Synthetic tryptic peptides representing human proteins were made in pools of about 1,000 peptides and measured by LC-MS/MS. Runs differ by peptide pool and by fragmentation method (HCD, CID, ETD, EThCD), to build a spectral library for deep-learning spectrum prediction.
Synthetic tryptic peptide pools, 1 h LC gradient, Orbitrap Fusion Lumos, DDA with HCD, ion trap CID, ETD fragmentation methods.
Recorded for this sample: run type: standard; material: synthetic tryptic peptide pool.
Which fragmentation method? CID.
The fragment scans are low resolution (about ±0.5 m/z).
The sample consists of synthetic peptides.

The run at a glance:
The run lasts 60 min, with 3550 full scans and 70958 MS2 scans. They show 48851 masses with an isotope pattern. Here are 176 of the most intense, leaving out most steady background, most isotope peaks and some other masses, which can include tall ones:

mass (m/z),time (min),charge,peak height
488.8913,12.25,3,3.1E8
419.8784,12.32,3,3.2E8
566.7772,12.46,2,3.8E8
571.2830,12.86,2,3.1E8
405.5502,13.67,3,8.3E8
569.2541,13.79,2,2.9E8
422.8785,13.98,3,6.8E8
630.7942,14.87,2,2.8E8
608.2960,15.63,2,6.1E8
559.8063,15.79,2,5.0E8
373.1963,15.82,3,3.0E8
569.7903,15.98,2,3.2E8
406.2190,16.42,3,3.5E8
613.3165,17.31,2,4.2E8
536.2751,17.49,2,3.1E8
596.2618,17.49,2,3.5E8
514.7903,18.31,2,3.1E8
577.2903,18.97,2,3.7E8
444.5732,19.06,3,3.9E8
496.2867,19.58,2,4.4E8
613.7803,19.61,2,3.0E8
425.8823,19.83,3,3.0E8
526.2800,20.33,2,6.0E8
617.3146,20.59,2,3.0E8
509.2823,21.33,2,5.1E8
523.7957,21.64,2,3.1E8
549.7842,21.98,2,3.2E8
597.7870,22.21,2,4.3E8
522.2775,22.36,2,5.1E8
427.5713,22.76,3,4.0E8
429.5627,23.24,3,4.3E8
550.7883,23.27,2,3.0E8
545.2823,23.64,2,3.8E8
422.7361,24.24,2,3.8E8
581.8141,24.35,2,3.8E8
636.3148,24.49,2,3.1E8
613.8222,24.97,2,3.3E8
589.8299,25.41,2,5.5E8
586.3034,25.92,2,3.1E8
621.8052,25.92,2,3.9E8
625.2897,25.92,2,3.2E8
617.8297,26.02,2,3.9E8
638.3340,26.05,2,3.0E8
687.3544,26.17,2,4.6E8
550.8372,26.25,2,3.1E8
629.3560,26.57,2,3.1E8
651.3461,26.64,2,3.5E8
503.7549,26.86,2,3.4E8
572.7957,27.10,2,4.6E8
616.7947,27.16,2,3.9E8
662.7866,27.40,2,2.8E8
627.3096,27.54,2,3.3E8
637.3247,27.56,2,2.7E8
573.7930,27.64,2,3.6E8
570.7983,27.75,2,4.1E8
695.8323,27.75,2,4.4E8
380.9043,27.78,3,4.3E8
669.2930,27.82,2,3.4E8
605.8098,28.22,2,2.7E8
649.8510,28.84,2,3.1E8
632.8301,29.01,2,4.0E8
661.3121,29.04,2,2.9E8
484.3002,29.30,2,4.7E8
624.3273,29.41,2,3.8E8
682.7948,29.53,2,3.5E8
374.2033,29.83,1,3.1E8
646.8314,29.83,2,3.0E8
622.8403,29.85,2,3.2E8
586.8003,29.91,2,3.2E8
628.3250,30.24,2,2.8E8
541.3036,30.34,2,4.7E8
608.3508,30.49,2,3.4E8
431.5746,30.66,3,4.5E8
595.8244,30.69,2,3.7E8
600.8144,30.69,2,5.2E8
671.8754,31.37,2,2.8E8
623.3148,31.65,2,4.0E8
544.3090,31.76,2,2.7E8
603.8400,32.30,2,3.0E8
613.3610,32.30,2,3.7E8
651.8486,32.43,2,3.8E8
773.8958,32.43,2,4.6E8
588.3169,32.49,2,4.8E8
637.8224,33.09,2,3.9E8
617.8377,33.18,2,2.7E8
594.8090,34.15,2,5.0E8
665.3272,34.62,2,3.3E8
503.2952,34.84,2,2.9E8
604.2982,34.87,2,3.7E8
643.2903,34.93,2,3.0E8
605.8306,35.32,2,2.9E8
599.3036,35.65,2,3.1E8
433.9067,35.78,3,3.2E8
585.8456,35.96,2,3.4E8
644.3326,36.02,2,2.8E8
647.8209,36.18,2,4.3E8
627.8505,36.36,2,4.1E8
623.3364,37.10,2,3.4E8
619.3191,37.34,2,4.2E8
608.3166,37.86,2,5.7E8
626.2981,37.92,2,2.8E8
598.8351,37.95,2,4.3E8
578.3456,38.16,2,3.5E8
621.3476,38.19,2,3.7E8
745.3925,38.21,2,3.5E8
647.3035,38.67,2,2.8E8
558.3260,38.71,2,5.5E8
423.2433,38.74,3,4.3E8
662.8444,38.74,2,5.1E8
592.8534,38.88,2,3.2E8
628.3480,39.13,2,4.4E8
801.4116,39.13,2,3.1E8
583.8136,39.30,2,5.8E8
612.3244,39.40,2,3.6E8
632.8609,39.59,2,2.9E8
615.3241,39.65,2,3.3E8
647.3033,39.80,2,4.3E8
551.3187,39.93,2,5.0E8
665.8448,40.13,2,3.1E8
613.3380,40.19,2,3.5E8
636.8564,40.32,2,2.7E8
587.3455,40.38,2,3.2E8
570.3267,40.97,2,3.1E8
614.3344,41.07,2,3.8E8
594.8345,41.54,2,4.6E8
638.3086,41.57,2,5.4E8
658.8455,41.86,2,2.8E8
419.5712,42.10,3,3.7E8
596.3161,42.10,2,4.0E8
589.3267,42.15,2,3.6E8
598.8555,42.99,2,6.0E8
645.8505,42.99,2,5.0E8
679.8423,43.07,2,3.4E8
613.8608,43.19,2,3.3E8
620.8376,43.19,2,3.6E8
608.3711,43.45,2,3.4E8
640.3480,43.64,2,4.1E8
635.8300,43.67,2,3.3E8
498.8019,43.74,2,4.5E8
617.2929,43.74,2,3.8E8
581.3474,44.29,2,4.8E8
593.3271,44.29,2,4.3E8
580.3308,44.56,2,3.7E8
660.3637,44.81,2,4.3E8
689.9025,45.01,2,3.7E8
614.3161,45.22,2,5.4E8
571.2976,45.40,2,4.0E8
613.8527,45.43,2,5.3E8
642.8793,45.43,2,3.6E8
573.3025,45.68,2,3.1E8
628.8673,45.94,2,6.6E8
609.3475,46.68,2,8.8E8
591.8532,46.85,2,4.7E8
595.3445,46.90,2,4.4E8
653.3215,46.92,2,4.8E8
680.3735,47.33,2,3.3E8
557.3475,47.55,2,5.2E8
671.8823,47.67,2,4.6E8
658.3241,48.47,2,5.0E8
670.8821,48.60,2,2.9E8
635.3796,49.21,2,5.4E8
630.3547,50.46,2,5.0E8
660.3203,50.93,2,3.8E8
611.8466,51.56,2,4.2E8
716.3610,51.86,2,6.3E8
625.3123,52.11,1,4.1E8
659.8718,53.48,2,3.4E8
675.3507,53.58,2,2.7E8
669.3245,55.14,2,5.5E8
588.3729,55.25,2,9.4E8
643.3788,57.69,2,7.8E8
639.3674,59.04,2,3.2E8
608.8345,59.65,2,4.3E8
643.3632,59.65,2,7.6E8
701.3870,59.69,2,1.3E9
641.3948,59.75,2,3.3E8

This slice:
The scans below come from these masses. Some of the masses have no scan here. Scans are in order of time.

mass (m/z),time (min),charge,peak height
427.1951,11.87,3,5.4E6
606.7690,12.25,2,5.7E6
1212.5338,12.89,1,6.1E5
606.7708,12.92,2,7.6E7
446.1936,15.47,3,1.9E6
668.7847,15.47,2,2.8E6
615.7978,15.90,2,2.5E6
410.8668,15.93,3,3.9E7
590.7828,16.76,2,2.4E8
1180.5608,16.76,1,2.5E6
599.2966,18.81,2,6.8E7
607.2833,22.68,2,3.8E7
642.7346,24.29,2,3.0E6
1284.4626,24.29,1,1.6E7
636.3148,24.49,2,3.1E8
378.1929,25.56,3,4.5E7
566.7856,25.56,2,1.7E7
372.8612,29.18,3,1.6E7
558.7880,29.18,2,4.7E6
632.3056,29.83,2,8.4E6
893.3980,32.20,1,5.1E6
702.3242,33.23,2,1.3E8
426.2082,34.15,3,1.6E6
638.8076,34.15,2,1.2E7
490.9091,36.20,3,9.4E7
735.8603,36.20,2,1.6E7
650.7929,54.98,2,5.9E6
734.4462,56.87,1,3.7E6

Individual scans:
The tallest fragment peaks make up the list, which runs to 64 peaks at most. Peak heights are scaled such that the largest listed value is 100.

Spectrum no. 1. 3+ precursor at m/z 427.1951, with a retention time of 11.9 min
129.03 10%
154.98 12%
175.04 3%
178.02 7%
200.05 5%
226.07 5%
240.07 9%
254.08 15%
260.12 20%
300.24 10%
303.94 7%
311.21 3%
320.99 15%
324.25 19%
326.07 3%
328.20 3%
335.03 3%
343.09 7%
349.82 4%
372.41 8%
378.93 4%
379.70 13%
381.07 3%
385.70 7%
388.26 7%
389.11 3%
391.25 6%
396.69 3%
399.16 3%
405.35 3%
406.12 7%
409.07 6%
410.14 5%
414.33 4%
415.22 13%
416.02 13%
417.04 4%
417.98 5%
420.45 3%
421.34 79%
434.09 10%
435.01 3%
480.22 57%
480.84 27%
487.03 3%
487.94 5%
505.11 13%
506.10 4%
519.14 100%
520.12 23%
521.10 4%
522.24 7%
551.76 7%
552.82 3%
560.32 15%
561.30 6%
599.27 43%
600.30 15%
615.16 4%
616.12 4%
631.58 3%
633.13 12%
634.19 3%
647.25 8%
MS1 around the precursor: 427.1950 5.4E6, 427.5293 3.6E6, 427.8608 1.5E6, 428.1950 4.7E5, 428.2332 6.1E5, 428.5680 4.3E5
Fragment ions: 175.04 [y1], 335.03 [y2], 519.14 [y4], 260.12 [y4^2], 647.25 [y5], 324.25 [y5^2], 480.22 [y8^2], 560.32 [y9^2], 320.99 [b2], 434.09 [b3], 505.11 [b4], 633.13 [b5], 381.07 [b6^2], 406.12 [a3], 421.34 [prec-H2O^3], 435.01 [b3 13C], 506.10 [b4 13C], 520.12 [y4 13C], 634.19 [b5 13C]
First choice: C[+57.0215]C[+57.0215]IAQKPSC[+57.0215]R
Probability correct: 0.99

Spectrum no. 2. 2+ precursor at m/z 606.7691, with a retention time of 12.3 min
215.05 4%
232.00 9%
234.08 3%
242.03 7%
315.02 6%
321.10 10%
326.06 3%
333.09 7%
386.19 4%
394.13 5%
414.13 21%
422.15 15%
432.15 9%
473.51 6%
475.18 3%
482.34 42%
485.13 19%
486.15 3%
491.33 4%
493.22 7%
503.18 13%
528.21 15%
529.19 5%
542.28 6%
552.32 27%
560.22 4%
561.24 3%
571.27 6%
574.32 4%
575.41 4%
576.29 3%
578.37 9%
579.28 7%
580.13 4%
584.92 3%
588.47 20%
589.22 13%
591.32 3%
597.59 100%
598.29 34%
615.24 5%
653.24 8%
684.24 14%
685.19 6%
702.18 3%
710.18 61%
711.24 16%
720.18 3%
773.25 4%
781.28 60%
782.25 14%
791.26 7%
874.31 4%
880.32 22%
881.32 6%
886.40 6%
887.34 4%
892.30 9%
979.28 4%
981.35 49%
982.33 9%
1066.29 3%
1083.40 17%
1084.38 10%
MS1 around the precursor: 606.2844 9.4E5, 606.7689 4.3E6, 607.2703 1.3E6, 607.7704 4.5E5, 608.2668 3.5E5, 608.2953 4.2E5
Fragment ions: 234.08 [y2], 321.10 [y3], 422.15 [y4], 493.22 [y5], 653.24 [y6], 710.18 [y7], 781.28 [y8], 880.32 [y9], 981.35 [y10], 491.33 [y10^2], 571.27 [y11^2], 232.00 [b2], 333.09 [b3], 432.15 [b4], 503.18 [b5], 560.22 [b6], 720.18 [b7], 791.26 [b8], 892.30 [b9], 979.28 [b10], 1066.29 [b11], 482.34 [y10-H2O^2], 315.02 [b3-H2O], 414.13 [b4-H2O], 485.13 [b5-H2O], 542.28 [b6-H2O], 702.18 [b7-H2O], 773.25 [b8-H2O], 874.31 [b9-H2O], 597.59 [prec-H2O^2], 711.24 [y7 13C], 782.25 [y8 13C], 881.32 [y9 13C], 982.33 [y10 13C]
First choice: AC[+57.0215]TVAGC[+57.0215]ATSSK
Probability correct: 0.99

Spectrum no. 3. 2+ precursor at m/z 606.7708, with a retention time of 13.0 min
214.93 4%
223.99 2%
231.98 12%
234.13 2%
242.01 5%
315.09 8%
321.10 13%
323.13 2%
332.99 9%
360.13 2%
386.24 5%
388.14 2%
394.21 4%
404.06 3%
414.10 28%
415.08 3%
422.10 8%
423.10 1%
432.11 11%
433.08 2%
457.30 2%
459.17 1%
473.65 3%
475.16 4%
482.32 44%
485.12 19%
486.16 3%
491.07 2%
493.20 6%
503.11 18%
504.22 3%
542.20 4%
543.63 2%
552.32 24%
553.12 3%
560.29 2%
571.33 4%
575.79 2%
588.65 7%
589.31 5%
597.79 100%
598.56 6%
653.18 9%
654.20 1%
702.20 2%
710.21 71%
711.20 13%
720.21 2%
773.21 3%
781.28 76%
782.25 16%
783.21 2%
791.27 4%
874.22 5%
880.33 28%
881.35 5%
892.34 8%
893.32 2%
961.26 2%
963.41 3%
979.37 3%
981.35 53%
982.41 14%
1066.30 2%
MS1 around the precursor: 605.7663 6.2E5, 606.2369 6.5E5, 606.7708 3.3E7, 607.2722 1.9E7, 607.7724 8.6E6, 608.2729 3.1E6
The same precursor as scan 2. Shared peaks include that scan's y5, y6, y7, y8, y9, y10, y10^2 and y11^2.
Fragment ions: 234.13 [y2], 321.10 [y3], 422.10 [y4], 493.20 [y5], 653.18 [y6], 710.21 [y7], 781.28 [y8], 880.33 [y9], 981.35 [y10], 491.07 [y10^2], 571.33 [y11^2], 231.98 [b2], 332.99 [b3], 432.11 [b4], 503.11 [b5], 560.29 [b6], 720.21 [b7], 791.27 [b8], 892.34 [b9], 979.37 [b10], 1066.30 [b11], 963.41 [y10-H2O], 482.32 [y10-H2O^2], 214.93 [b2-NH3], 315.09 [b3-H2O], 414.10 [b4-H2O], 485.12 [b5-H2O], 542.20 [b6-H2O], 702.20 [b7-H2O], 773.21 [b8-H2O], 874.22 [b9-H2O], 961.26 [b10-H2O], 597.79 [prec-H2O^2], 423.10 [y4 13C], 433.08 [b4 13C], 486.16 [b5-H2O 13C], 504.22 [b5 13C], 654.20 [y6 13C], 711.20 [y7 13C], 782.25 [y8 13C], 881.35 [y9 13C], 893.32 [b9 13C], 982.41 [y10 13C]
First choice: AC[+57.0215]TVAGC[+57.0215]ATSSK
Probability correct: 0.99

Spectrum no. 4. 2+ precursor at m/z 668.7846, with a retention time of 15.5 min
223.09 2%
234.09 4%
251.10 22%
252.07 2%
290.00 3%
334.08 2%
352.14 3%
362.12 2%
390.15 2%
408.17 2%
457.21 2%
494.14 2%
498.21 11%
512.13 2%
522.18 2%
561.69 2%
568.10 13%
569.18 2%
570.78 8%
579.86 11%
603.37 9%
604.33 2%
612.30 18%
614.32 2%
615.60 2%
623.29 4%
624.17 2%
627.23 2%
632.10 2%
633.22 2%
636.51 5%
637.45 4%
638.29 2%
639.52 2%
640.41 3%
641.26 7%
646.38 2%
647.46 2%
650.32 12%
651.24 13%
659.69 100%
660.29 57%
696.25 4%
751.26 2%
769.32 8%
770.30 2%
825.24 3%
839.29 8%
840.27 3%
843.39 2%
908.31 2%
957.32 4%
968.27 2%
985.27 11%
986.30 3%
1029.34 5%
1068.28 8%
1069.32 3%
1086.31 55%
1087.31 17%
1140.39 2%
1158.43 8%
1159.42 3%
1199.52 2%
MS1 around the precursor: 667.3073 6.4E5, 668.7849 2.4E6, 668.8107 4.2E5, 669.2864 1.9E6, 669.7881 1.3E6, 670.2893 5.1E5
Fragment ions: 568.10 [y4], 696.25 [y5], 825.24 [y6], 985.27 [y7], 1086.31 [y8], 612.30 [y9^2], 251.10 [b2], 352.14 [b3], 641.26 [b5], 769.32 [b6], 1029.34 [b8], 1158.43 [b9], 579.86 [b9^2], 290.00 [y2-H2O], 1068.28 [y8-H2O], 603.37 [y9-H2O^2], 334.08 [b3-H2O], 494.14 [b4-H2O], 623.29 [b5-H2O], 751.26 [b6-H2O], 1140.39 [b9-H2O], 570.78 [b9-H2O^2], 223.09 [a2], 659.69 [prec-H2O^2], 569.18 [y4 13C], 624.17 [b5-H2O 13C], 770.30 [b6 13C], 986.30 [y7 13C], 1087.31 [y8 13C], 1159.42 [b9 13C]
First choice: IHTC[+57.0215]EKPYEC[+57.0215]
Probability correct: 0.99

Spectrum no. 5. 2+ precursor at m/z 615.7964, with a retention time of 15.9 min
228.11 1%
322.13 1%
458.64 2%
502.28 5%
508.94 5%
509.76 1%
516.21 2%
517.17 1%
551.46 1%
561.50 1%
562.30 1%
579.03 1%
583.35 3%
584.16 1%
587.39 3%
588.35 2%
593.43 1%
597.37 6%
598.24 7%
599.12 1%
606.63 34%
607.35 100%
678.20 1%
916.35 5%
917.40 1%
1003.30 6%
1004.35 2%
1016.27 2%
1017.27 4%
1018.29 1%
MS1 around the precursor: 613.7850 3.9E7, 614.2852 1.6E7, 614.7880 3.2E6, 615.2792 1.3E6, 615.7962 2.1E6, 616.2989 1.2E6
Fragment ions: 322.13 [y2], 516.21 [y4], 916.35 [y8], 458.64 [y8^2], 1003.30 [y9], 502.28 [y9^2], 606.63 [prec-H2O^2], 917.40 [y8 13C], 1004.35 [y9 13C]
First choice: QVSPSSEGHFR
Probability correct: 0.99

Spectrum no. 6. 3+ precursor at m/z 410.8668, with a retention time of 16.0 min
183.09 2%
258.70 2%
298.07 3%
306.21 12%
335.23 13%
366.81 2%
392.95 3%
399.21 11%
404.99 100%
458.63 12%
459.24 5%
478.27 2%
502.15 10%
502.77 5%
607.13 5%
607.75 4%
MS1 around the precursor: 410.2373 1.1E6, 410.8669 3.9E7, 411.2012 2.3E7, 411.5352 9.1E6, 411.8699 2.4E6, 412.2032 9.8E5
Fragment ions: 459.24 [y3], 458.63 [y8^2], 306.21 [y8^3], 502.15 [y9^2], 335.23 [y9^3], 298.07 [b3-NH3], 404.99 [prec-H2O^3]
First choice: QVSPSSEGHFR
Probability correct: 0.99

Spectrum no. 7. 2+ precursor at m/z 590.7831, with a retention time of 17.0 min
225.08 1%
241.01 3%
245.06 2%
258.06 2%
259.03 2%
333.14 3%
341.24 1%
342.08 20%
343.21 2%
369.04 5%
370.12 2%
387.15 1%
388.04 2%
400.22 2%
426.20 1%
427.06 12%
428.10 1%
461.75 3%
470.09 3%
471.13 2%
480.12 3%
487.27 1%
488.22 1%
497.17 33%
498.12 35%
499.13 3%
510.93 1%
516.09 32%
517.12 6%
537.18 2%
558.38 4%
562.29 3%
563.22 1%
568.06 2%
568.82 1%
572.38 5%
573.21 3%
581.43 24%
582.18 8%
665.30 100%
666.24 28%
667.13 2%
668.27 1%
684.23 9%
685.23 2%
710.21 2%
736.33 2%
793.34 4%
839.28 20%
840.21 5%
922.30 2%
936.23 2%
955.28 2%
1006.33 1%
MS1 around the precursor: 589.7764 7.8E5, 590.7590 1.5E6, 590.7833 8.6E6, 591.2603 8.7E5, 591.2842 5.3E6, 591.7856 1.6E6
Fragment ions: 497.17 [y5], 665.30 [y7], 333.14 [y7^2], 793.34 [y9], 922.30 [y10], 461.75 [y10^2], 259.03 [b2], 516.09 [b5], 684.23 [b7], 1006.33 [b11], 480.12 [y5-NH3], 241.01 [b2-H2O], 427.06 [b4-H2O], 498.12 [b5-H2O], 581.43 [prec-H2O^2], 428.10 [b4-H2O 13C], 517.12 [b5 13C], 685.23 [b7 13C]
First choice: EEEGAPAPPGAR
Probability correct: 0.99

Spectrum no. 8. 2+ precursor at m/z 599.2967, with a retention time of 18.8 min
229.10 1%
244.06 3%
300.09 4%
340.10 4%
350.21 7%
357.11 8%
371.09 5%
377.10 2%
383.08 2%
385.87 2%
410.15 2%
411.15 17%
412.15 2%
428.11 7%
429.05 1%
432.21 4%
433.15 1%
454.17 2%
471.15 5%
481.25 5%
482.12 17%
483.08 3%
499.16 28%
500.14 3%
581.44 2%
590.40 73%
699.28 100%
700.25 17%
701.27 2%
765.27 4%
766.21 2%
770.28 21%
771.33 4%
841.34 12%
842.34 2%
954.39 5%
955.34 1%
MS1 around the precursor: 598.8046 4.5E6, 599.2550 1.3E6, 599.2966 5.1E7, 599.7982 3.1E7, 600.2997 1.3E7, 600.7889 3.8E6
Fragment ions: 377.10 [y3], 699.28 [y6], 350.21 [y6^2], 770.28 [y7], 385.87 [y7^2], 841.34 [y8], 954.39 [y9], 244.06 [b2], 357.11 [b3], 428.11 [b4], 499.16 [b5], 340.10 [b3-NH3], 410.15 [b4-H2O], 411.15 [b4-NH3], 481.25 [b5-H2O], 482.12 [b5-NH3], 471.15 [a5], 590.40 [prec-H2O^2], 412.15 [b4-NH3 13C], 429.05 [b4 13C], 483.08 [b5-NH3 13C], 500.14 [b5 13C], 700.25 [y6 13C], 771.33 [y7 13C], 842.34 [y8 13C], 955.34 [y9 13C]
First choice: QDLAAPPQSDR
Probability correct: 0.99

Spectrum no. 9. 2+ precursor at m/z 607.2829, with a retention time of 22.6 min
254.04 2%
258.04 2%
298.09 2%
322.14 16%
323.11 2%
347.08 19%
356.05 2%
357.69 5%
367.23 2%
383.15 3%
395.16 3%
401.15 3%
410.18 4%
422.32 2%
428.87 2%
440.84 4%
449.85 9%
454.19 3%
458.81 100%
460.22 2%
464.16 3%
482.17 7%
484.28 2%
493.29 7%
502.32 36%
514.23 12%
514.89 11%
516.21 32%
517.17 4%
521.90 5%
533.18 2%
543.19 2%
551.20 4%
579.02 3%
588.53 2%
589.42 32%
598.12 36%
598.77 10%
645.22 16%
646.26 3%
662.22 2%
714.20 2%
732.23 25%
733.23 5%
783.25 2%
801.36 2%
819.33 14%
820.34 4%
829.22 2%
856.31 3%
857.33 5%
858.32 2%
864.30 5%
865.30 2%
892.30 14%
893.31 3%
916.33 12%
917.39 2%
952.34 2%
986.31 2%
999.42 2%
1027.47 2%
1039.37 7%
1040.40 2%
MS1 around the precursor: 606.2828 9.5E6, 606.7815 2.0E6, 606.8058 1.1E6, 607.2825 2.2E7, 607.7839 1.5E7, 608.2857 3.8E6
Relative to scan 5, this peptide measures about 17.03 Da lighter. Recurring here: that scan's y2, y4, y8, y8^2 and y9^2.
Fragment ions: 322.14 [y2], 516.21 [y4], 645.22 [y5], 732.23 [y6], 819.33 [y7], 410.18 [y7^2], 916.33 [y8], 458.81 [y8^2], 502.32 [y9^2], 298.09 [b3], 395.16 [b4], 482.17 [b5], 892.30 [b9], 1039.37 [b10], 714.20 [y6-H2O], 801.36 [y7-H2O], 449.85 [y8-H2O^2], 986.31 [y9-NH3], 464.16 [b5-H2O], 551.20 [b6-H2O], 454.19 [a5], 864.30 [a9], 598.12 [prec-H2O^2], 517.17 [y4 13C], 646.26 [y5 13C], 733.23 [y6 13C], 820.34 [y7 13C], 893.31 [b9 13C], 917.39 [y8 13C], 1040.40 [b10 13C]
First choice: [-17.0265]-QVSPSSEGHFR
Probability correct: 0.99

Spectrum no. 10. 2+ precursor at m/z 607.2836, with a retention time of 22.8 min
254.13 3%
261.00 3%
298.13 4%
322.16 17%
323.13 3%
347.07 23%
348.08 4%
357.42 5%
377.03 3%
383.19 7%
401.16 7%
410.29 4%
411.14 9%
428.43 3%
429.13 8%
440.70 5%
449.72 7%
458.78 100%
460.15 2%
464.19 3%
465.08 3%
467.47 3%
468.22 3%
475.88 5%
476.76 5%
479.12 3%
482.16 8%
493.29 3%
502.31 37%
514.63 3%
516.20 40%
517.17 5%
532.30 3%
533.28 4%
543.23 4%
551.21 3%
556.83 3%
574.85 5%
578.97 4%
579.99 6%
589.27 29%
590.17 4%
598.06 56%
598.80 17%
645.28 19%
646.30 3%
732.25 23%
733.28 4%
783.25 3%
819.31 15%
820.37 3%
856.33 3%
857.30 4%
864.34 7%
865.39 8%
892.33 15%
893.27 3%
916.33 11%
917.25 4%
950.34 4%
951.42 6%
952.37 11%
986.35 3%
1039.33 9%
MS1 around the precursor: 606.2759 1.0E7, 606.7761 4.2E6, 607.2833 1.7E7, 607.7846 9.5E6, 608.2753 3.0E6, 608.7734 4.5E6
Same precursor as scan 9 and at about the same time. The peaks in common include that scan's y2, y4, y5, y6, y7, y8, y8^2 and y9^2.
Fragment ions: 322.16 [y2], 516.20 [y4], 645.28 [y5], 732.25 [y6], 819.31 [y7], 916.33 [y8], 458.78 [y8^2], 502.31 [y9^2], 298.13 [b3], 482.16 [b5], 892.33 [b9], 1039.33 [b10], 986.35 [y9-NH3], 377.03 [b4-H2O], 464.19 [b5-H2O], 551.21 [b6-H2O], 864.34 [a9], 598.06 [prec-H2O^2], 517.17 [y4 13C], 646.30 [y5 13C], 733.28 [y6 13C], 820.37 [y7 13C], 893.27 [b9 13C], 917.25 [y8 13C]
First choice: [-17.0265]-QVSPSSEGHFR
Probability correct: 0.99

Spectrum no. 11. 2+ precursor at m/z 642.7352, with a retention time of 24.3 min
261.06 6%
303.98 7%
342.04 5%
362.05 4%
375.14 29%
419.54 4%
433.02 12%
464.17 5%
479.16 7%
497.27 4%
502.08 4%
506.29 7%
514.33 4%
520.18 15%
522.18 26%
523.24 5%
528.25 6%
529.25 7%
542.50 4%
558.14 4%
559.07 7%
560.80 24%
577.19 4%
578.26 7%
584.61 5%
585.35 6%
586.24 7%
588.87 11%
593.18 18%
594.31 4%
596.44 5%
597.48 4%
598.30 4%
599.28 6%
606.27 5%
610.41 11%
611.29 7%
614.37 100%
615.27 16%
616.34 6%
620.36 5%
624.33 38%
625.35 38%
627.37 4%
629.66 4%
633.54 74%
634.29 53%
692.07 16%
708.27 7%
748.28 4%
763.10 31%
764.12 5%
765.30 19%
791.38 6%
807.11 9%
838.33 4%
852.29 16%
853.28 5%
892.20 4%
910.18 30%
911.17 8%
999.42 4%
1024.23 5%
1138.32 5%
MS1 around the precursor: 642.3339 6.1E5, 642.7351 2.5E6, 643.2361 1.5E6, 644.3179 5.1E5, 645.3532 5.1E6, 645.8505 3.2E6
Fragment ions: 261.06 [y2], 375.14 [y3], 522.18 [y4], 593.18 [y5], 708.27 [y6], 765.30 [y7], 852.29 [y8], 303.98 [b2], 433.02 [b3], 520.18 [b4], 577.19 [b5], 692.07 [b6], 763.10 [b7], 910.18 [b8], 1024.23 [b9], 1138.32 [b10], 748.28 [y7-NH3], 502.08 [b4-H2O], 559.07 [b5-H2O], 892.20 [b8-H2O], 633.54 [prec-H2O^2], 523.24 [y4 13C], 594.31 [y5 13C], 764.12 [b7 13C], 853.28 [y8 13C], 911.17 [b8 13C]
First choice: C[+39.9949]C[+57.0215]ESGDAFNNK
Probability correct: 0.90

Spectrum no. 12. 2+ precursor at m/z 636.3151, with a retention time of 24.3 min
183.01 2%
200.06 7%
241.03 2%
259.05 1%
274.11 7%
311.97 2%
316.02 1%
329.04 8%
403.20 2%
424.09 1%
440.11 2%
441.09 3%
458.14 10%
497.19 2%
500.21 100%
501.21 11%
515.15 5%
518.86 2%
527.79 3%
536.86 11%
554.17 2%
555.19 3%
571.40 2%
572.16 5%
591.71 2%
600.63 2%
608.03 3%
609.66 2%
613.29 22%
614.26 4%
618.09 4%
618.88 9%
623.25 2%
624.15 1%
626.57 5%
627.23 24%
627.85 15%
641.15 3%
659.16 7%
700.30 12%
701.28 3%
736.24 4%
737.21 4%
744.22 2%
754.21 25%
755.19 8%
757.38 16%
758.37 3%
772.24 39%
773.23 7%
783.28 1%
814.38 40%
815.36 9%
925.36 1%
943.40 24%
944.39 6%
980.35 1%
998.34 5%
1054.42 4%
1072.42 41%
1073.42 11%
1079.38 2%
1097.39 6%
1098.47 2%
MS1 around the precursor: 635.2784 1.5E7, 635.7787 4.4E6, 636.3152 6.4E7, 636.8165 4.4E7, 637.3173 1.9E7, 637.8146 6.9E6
Fragment ions: 274.11 [y2], 403.20 [y3], 500.21 [y4], 613.29 [y5], 700.30 [y6], 757.38 [y7], 814.38 [y8], 943.40 [y9], 1072.42 [y10], 536.86 [y10^2], 200.06 [b2], 329.04 [b3], 458.14 [b4], 515.15 [b5], 572.16 [b6], 659.16 [b7], 772.24 [b8], 998.34 [b10], 1097.39 [b11], 925.36 [y9-H2O], 1054.42 [y10-H2O], 183.01 [b2-NH3], 311.97 [b3-NH3], 440.11 [b4-H2O], 441.09 [b4-NH3], 554.17 [b6-H2O], 555.19 [b6-NH3], 641.15 [b7-H2O], 754.21 [b8-H2O], 980.35 [b10-H2O], 1079.38 [b11-H2O], 627.23 [prec-H2O^2], 501.21 [y4 13C], 614.26 [y5 13C], 701.28 [y6 13C], 758.37 [y7 13C], 773.23 [b8 13C], 815.36 [y8 13C], 944.39 [y9 13C], 1073.42 [y10 13C], 1098.47 [b11 13C]
First choice: AQEEGGSLPEVR
Probability correct: 0.99

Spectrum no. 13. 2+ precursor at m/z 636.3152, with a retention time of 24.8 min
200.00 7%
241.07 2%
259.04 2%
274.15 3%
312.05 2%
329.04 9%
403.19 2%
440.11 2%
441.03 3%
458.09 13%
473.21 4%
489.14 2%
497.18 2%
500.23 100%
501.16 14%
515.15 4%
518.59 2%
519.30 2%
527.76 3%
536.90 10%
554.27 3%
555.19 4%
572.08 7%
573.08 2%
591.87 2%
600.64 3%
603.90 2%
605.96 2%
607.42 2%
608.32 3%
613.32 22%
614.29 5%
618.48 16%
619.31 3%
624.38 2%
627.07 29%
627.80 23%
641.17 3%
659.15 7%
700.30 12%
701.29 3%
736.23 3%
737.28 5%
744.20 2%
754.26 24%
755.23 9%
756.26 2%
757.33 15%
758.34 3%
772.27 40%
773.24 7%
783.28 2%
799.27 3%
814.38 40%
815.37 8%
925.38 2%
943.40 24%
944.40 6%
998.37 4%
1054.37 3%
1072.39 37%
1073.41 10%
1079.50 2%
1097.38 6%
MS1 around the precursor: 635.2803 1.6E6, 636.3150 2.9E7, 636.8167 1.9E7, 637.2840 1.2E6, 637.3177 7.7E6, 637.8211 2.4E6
Same precursor as scan 12. The peaks in common include scan 12's y4, y5, y6, y7, y8, y9, y10 and y10^2.
Fragment ions: 274.15 [y2], 403.19 [y3], 500.23 [y4], 613.32 [y5], 700.30 [y6], 757.33 [y7], 814.38 [y8], 943.40 [y9], 1072.39 [y10], 536.90 [y10^2], 200.00 [b2], 329.04 [b3], 458.09 [b4], 515.15 [b5], 572.08 [b6], 659.15 [b7], 772.27 [b8], 998.37 [b10], 1097.38 [b11], 925.38 [y9-H2O], 1054.37 [y10-H2O], 312.05 [b3-NH3], 440.11 [b4-H2O], 441.03 [b4-NH3], 554.27 [b6-H2O], 555.19 [b6-NH3], 641.17 [b7-H2O], 754.26 [b8-H2O], 627.07 [prec-H2O^2], 501.16 [y4 13C], 573.08 [b6 13C], 614.29 [y5 13C], 701.29 [y6 13C], 758.34 [y7 13C], 773.24 [b8 13C], 815.37 [y8 13C], 944.40 [y9 13C], 1073.41 [y10 13C]
First choice: AQEEGGSLPEVR
Probability correct: 0.99

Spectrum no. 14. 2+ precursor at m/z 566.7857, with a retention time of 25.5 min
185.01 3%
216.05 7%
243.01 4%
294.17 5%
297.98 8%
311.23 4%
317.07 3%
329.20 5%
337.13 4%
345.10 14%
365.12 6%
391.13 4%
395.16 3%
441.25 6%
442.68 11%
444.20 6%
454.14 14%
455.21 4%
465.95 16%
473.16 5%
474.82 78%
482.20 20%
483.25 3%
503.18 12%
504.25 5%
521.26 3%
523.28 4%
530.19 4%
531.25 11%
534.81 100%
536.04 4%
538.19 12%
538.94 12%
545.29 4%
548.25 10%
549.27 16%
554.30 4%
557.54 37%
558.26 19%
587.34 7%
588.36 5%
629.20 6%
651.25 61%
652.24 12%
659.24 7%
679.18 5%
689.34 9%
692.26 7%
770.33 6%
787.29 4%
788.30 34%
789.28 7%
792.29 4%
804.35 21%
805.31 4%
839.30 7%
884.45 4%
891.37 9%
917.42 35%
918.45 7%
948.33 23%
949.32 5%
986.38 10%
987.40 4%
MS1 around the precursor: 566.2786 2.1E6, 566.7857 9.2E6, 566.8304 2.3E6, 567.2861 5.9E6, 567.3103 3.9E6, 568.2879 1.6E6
Fragment ions: 294.17 [y2], 441.25 [y3], 554.30 [y4], 651.25 [y5], 788.30 [y6], 948.33 [y7], 474.82 [y7^2], 531.25 [y8^2], 185.01 [b2], 345.10 [b3], 482.20 [b4], 692.26 [b6], 839.30 [b7], 986.38 [b8], 770.33 [y6-H2O], 317.07 [a3], 454.14 [a4], 557.54 [prec-H2O^2], 483.25 [b4 13C], 652.24 [y5 13C], 789.28 [y6 13C], 949.32 [y7 13C], 987.40 [b8 13C]
First choice: AIC[+57.0215]HPLM[+15.9949]FK
Probability correct: 0.99

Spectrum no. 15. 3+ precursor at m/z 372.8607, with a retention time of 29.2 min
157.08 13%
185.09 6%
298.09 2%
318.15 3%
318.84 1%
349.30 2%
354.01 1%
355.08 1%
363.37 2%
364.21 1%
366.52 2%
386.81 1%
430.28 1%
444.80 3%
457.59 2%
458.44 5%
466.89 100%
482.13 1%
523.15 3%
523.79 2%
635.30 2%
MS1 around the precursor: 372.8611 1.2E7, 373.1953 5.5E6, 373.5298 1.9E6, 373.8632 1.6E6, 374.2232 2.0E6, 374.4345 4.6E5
Relative to scan 14, the neutral mass is about 16.00 Da lighter. Recurring here: scan 14's b2 and b4. Shifted by that mass, divided by the ion's charge: scan 14's y5 to 635.30, y7^2 to 466.89, y8^2 to 523.15.
Fragment ions: 635.30 [y5], 318.15 [y5^2], 466.89 [y7^2], 523.15 [y8^2], 185.09 [b2], 482.13 [b4], 157.08 [a2]
First choice: AIC[+57.0215]HPLMFK
Probability correct: 0.98

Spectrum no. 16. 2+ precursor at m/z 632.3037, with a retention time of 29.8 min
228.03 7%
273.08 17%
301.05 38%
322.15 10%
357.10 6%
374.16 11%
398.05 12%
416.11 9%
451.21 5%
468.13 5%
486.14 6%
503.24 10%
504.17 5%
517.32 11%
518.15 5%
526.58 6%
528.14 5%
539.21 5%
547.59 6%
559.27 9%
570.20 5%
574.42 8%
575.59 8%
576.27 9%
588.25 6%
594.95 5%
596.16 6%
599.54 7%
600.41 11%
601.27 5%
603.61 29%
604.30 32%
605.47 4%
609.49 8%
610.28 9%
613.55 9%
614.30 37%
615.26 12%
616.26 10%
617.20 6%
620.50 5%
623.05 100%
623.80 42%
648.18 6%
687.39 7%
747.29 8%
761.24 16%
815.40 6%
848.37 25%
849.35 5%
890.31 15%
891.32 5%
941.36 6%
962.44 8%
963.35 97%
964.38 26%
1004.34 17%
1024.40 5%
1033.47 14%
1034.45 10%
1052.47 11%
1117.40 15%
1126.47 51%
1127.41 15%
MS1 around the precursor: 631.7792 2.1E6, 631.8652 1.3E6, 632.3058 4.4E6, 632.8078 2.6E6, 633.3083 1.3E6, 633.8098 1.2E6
Fragment ions: 374.16 [y3], 503.24 [y4], 616.26 [y5], 747.29 [y6], 848.37 [y7], 963.35 [y8], 1126.47 [y9], 301.05 [b2], 416.11 [b3], 517.32 [b4], 648.18 [b5], 761.24 [b6], 890.31 [b7], 1004.34 [b8], 1117.40 [b9], 559.27 [b9^2], 357.10 [y3-NH3], 486.14 [y4-NH3], 398.05 [b3-H2O], 273.08 [a2], 623.05 [prec-H2O^2], 518.15 [b4 13C], 849.35 [y7 13C], 891.32 [b7 13C], 964.38 [y8 13C], 1127.41 [y9 13C]
First choice: HYDTMIENLK
Probability correct: 0.99

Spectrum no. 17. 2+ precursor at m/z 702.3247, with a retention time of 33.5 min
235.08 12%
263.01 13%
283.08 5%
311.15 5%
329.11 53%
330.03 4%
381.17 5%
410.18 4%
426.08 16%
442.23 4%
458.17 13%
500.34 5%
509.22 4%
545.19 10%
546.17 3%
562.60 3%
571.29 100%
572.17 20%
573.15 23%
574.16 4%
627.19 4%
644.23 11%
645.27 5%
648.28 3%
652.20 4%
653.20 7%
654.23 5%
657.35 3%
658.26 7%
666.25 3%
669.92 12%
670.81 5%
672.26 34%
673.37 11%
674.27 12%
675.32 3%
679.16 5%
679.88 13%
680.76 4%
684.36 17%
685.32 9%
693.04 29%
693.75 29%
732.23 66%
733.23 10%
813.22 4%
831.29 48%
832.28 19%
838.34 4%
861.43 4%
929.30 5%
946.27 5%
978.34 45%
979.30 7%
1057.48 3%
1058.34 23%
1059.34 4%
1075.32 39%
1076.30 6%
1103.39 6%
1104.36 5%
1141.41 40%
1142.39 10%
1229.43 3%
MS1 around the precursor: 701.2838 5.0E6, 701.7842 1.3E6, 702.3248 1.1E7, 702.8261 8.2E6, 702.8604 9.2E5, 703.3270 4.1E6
Fragment ions: 329.11 [y3], 458.17 [y4], 572.17 [y5], 732.23 [y6], 831.29 [y7], 978.34 [y8], 1141.41 [y9], 571.29 [y9^2], 263.01 [b2], 426.08 [b3], 573.15 [b4], 672.26 [b5], 832.28 [b6], 946.27 [b7], 1075.32 [b8], 1229.43 [b10], 311.15 [y3-H2O], 813.22 [y7-H2O], 929.30 [b7-NH3], 1057.48 [b8-H2O], 1058.34 [b8-NH3], 235.08 [a2], 545.19 [a4], 644.23 [a5], 693.04 [prec-H2O^2], 574.16 [b4 13C], 673.37 [b5 13C], 733.23 [y6 13C], 979.30 [y8 13C], 1059.34 [b8-NH3 13C], 1076.30 [b8 13C], 1142.39 [y9 13C]
First choice: YVYFVC[+57.0215]NEPGR
Probability correct: 0.99

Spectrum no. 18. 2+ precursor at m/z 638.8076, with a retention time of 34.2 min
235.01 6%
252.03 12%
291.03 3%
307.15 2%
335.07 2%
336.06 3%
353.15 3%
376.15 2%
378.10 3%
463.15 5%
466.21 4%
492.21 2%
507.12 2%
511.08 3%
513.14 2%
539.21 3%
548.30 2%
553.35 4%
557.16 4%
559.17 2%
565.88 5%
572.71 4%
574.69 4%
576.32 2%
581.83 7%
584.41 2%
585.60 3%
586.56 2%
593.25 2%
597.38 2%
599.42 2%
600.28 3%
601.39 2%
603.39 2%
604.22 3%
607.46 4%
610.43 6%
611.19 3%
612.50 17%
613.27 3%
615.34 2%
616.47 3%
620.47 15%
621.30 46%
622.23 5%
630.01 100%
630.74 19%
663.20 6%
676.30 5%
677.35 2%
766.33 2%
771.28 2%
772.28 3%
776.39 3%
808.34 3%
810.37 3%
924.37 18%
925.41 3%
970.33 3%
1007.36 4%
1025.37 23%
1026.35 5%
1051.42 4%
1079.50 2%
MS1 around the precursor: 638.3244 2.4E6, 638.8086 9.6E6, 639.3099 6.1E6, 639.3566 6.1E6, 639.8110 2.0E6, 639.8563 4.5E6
Fragment ions: 307.15 [y2], 378.10 [y3], 766.33 [y6], 924.37 [y8], 1025.37 [y9], 252.03 [b2], 353.15 [b3], 511.08 [b5], 970.33 [b9], 1007.36 [y9-H2O], 235.01 [b2-NH3], 335.07 [b3-H2O], 336.06 [b3-NH3], 621.30 [b6-H2O], 630.01 [prec-H2O^2], 630.74 [prec-NH3^2], 925.41 [y8 13C], 1026.35 [y9 13C]
First choice: NHTGTKPYAC[+57.0215]K
Probability correct: 0.99

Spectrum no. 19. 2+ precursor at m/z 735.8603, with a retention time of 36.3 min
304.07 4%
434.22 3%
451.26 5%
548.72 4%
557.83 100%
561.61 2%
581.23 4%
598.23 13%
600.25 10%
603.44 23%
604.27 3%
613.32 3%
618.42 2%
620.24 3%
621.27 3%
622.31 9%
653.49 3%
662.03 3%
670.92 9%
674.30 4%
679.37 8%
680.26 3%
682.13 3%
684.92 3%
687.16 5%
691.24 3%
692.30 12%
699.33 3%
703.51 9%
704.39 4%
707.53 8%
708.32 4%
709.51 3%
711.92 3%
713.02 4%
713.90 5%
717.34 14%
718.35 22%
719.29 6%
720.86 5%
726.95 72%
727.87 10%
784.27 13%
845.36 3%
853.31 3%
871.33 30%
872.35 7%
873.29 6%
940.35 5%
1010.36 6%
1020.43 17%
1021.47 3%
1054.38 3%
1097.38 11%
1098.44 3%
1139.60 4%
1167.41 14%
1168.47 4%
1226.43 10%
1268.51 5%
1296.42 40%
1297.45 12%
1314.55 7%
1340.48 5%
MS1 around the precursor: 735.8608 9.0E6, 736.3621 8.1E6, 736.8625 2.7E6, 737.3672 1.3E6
Fragment ions: 304.07 [y2], 451.26 [y3], 598.23 [y4], 784.27 [y5], 871.33 [y6], 557.83 [y8^2], 622.31 [y9^2], 679.37 [y10^2], 600.25 [b5], 687.16 [b6], 1020.43 [b8], 1167.41 [b9], 1296.42 [b10], 434.22 [y3-NH3], 581.23 [y4-NH3], 853.31 [y6-H2O], 1010.36 [y7-NH3], 1097.38 [y8-NH3], 1226.43 [y9-NH3], 1340.48 [y10-NH3], 845.36 [a7], 1268.51 [a10], 726.95 [prec-H2O^2], 872.35 [y6 13C], 1021.47 [b8 13C], 1098.44 [y8-NH3 13C], 1168.47 [b9 13C], 1297.45 [b10 13C]
First choice: INESRSWFFER
Probability correct: 0.99

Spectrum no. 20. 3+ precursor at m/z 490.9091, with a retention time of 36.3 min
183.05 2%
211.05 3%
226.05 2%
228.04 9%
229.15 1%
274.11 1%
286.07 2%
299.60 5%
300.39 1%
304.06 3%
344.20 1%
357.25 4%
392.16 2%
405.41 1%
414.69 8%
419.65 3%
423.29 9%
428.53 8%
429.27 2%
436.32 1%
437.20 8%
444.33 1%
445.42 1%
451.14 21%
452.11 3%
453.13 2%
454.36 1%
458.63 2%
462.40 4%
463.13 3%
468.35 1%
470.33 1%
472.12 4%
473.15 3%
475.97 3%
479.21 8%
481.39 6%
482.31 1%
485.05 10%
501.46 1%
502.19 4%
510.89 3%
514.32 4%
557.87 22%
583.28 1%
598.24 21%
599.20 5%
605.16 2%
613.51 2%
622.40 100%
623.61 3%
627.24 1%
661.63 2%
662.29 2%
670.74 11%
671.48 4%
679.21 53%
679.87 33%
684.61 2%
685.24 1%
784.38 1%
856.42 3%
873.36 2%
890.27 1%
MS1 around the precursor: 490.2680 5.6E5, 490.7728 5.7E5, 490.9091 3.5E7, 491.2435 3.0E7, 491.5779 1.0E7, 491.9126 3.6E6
Same neutral mass as scan 19, in a different charge state and at about the same time. The peaks in common include scan 19's y2, y3, y4, y8^2, y9^2 and y10^2.
Fragment ions: 304.06 [y2], 451.14 [y3], 598.24 [y4], 299.60 [y4^2], 514.32 [y7^2], 557.87 [y8^2], 622.40 [y9^2], 679.21 [y10^2], 228.04 [b2], 357.25 [b3], 873.36 [b7], 437.20 [b7^2], 510.89 [b8^2], 211.05 [b2-NH3], 670.74 [y10-NH3^2 or y10-H2O^2], 485.05 [prec-H2O^3], 452.11 [y3 13C], 599.20 [y4 13C]
First choice: INESRSWFFER
Probability correct: 0.99

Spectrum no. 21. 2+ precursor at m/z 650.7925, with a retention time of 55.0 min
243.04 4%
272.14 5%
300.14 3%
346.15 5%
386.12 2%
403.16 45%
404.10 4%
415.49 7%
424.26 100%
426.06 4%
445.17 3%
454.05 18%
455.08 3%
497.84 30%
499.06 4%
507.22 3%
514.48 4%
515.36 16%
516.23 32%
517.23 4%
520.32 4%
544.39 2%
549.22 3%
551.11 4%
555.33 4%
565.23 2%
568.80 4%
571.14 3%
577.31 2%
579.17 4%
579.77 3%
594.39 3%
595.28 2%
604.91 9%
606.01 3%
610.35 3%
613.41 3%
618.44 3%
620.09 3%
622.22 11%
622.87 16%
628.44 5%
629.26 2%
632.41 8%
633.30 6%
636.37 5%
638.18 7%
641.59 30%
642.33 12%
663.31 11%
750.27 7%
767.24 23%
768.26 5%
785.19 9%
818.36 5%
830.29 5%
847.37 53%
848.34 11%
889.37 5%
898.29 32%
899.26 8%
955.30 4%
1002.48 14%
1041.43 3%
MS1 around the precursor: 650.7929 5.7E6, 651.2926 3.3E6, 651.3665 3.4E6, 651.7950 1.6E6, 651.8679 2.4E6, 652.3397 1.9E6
Fragment ions: 346.15 [y3], 403.16 [y4], 516.23 [y5], 663.31 [y6], 750.27 [y7], 847.37 [y8], 424.26 [y8^2], 497.84 [y9^2], 454.05 [b3], 551.11 [b4], 638.18 [b5], 785.19 [b6], 898.29 [b7], 955.30 [b8], 272.14 [y2-NH3], 386.12 [y4-NH3], 620.09 [b5-H2O], 767.24 [b6-H2O], 426.06 [a3], 641.59 [prec-H2O^2], 404.10 [y4 13C], 455.08 [b3 13C], 517.23 [y5 13C], 768.26 [b6-H2O 13C], 848.34 [y8 13C], 899.26 [b7 13C]
First choice: C[+39.9949]YFPSFLGGNR
Probability correct: 0.90

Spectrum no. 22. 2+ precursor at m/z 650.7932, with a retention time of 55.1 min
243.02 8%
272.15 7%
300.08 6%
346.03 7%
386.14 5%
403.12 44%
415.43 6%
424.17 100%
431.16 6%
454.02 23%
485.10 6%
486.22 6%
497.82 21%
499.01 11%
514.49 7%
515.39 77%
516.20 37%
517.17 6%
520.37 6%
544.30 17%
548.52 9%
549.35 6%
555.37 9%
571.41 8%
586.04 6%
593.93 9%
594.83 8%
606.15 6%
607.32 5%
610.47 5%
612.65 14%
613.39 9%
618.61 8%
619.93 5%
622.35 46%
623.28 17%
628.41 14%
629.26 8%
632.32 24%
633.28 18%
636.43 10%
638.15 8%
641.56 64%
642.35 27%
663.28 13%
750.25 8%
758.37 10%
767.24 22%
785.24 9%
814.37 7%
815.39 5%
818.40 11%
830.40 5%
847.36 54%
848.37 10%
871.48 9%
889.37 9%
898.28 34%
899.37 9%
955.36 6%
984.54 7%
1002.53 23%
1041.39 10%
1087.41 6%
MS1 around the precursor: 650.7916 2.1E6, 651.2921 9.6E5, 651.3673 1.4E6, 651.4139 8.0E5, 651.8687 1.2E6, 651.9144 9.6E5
Same precursor as scan 21 and at about the same time. Shared peaks include scan 21's y3, y4, y5, y6, y7, y8, y8^2 and y9^2.
Fragment ions: 346.03 [y3], 403.12 [y4], 516.20 [y5], 663.28 [y6], 750.25 [y7], 847.36 [y8], 424.17 [y8^2], 497.82 [y9^2], 454.02 [b3], 638.15 [b5], 785.24 [b6], 898.28 [b7], 955.36 [b8], 272.15 [y2-NH3], 386.14 [y4-NH3], 830.40 [y8-NH3], 767.24 [b6-H2O], 641.56 [prec-H2O^2], 517.17 [y5 13C], 848.37 [y8 13C], 899.37 [b7 13C]
First choice: C[+39.9949]YFPSFLGGNR
Probability correct: 0.75

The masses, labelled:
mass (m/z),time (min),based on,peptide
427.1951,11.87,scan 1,C[+57.0215]C[+57.0215]IAQKPSC[+57.0215]R
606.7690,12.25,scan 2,AC[+57.0215]TVAGC[+57.0215]ATSSK
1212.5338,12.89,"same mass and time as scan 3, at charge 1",AC[+57.0215]TVAGC[+57.0215]ATSSK
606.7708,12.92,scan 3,AC[+57.0215]TVAGC[+57.0215]ATSSK
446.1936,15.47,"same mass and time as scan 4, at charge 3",IHTC[+57.0215]EKPYEC[+57.0215]
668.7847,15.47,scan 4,IHTC[+57.0215]EKPYEC[+57.0215]
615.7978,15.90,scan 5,QVSPSSEGHFR
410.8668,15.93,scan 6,QVSPSSEGHFR
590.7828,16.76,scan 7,EEEGAPAPPGAR
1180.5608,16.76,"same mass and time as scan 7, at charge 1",EEEGAPAPPGAR
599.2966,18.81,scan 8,QDLAAPPQSDR
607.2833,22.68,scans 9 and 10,[-17.0265]-QVSPSSEGHFR
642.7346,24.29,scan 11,C[+39.9949]C[+57.0215]ESGDAFNNK
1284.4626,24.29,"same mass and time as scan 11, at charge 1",C[+39.9949]C[+57.0215]ESGDAFNNK
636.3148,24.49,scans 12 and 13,AQEEGGSLPEVR
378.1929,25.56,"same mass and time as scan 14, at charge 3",AIC[+57.0215]HPLM[+15.9949]FK
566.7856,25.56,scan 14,AIC[+57.0215]HPLM[+15.9949]FK
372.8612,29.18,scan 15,AIC[+57.0215]HPLMFK
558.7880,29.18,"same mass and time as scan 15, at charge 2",AIC[+57.0215]HPLMFK
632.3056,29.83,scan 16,HYDTMIENLK
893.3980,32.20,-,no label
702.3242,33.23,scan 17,YVYFVC[+57.0215]NEPGR
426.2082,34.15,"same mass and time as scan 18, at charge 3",NHTGTKPYAC[+57.0215]K
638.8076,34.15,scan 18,NHTGTKPYAC[+57.0215]K
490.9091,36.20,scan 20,INESRSWFFER
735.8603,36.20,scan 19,INESRSWFFER
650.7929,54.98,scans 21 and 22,C[+39.9949]YFPSFLGGNR
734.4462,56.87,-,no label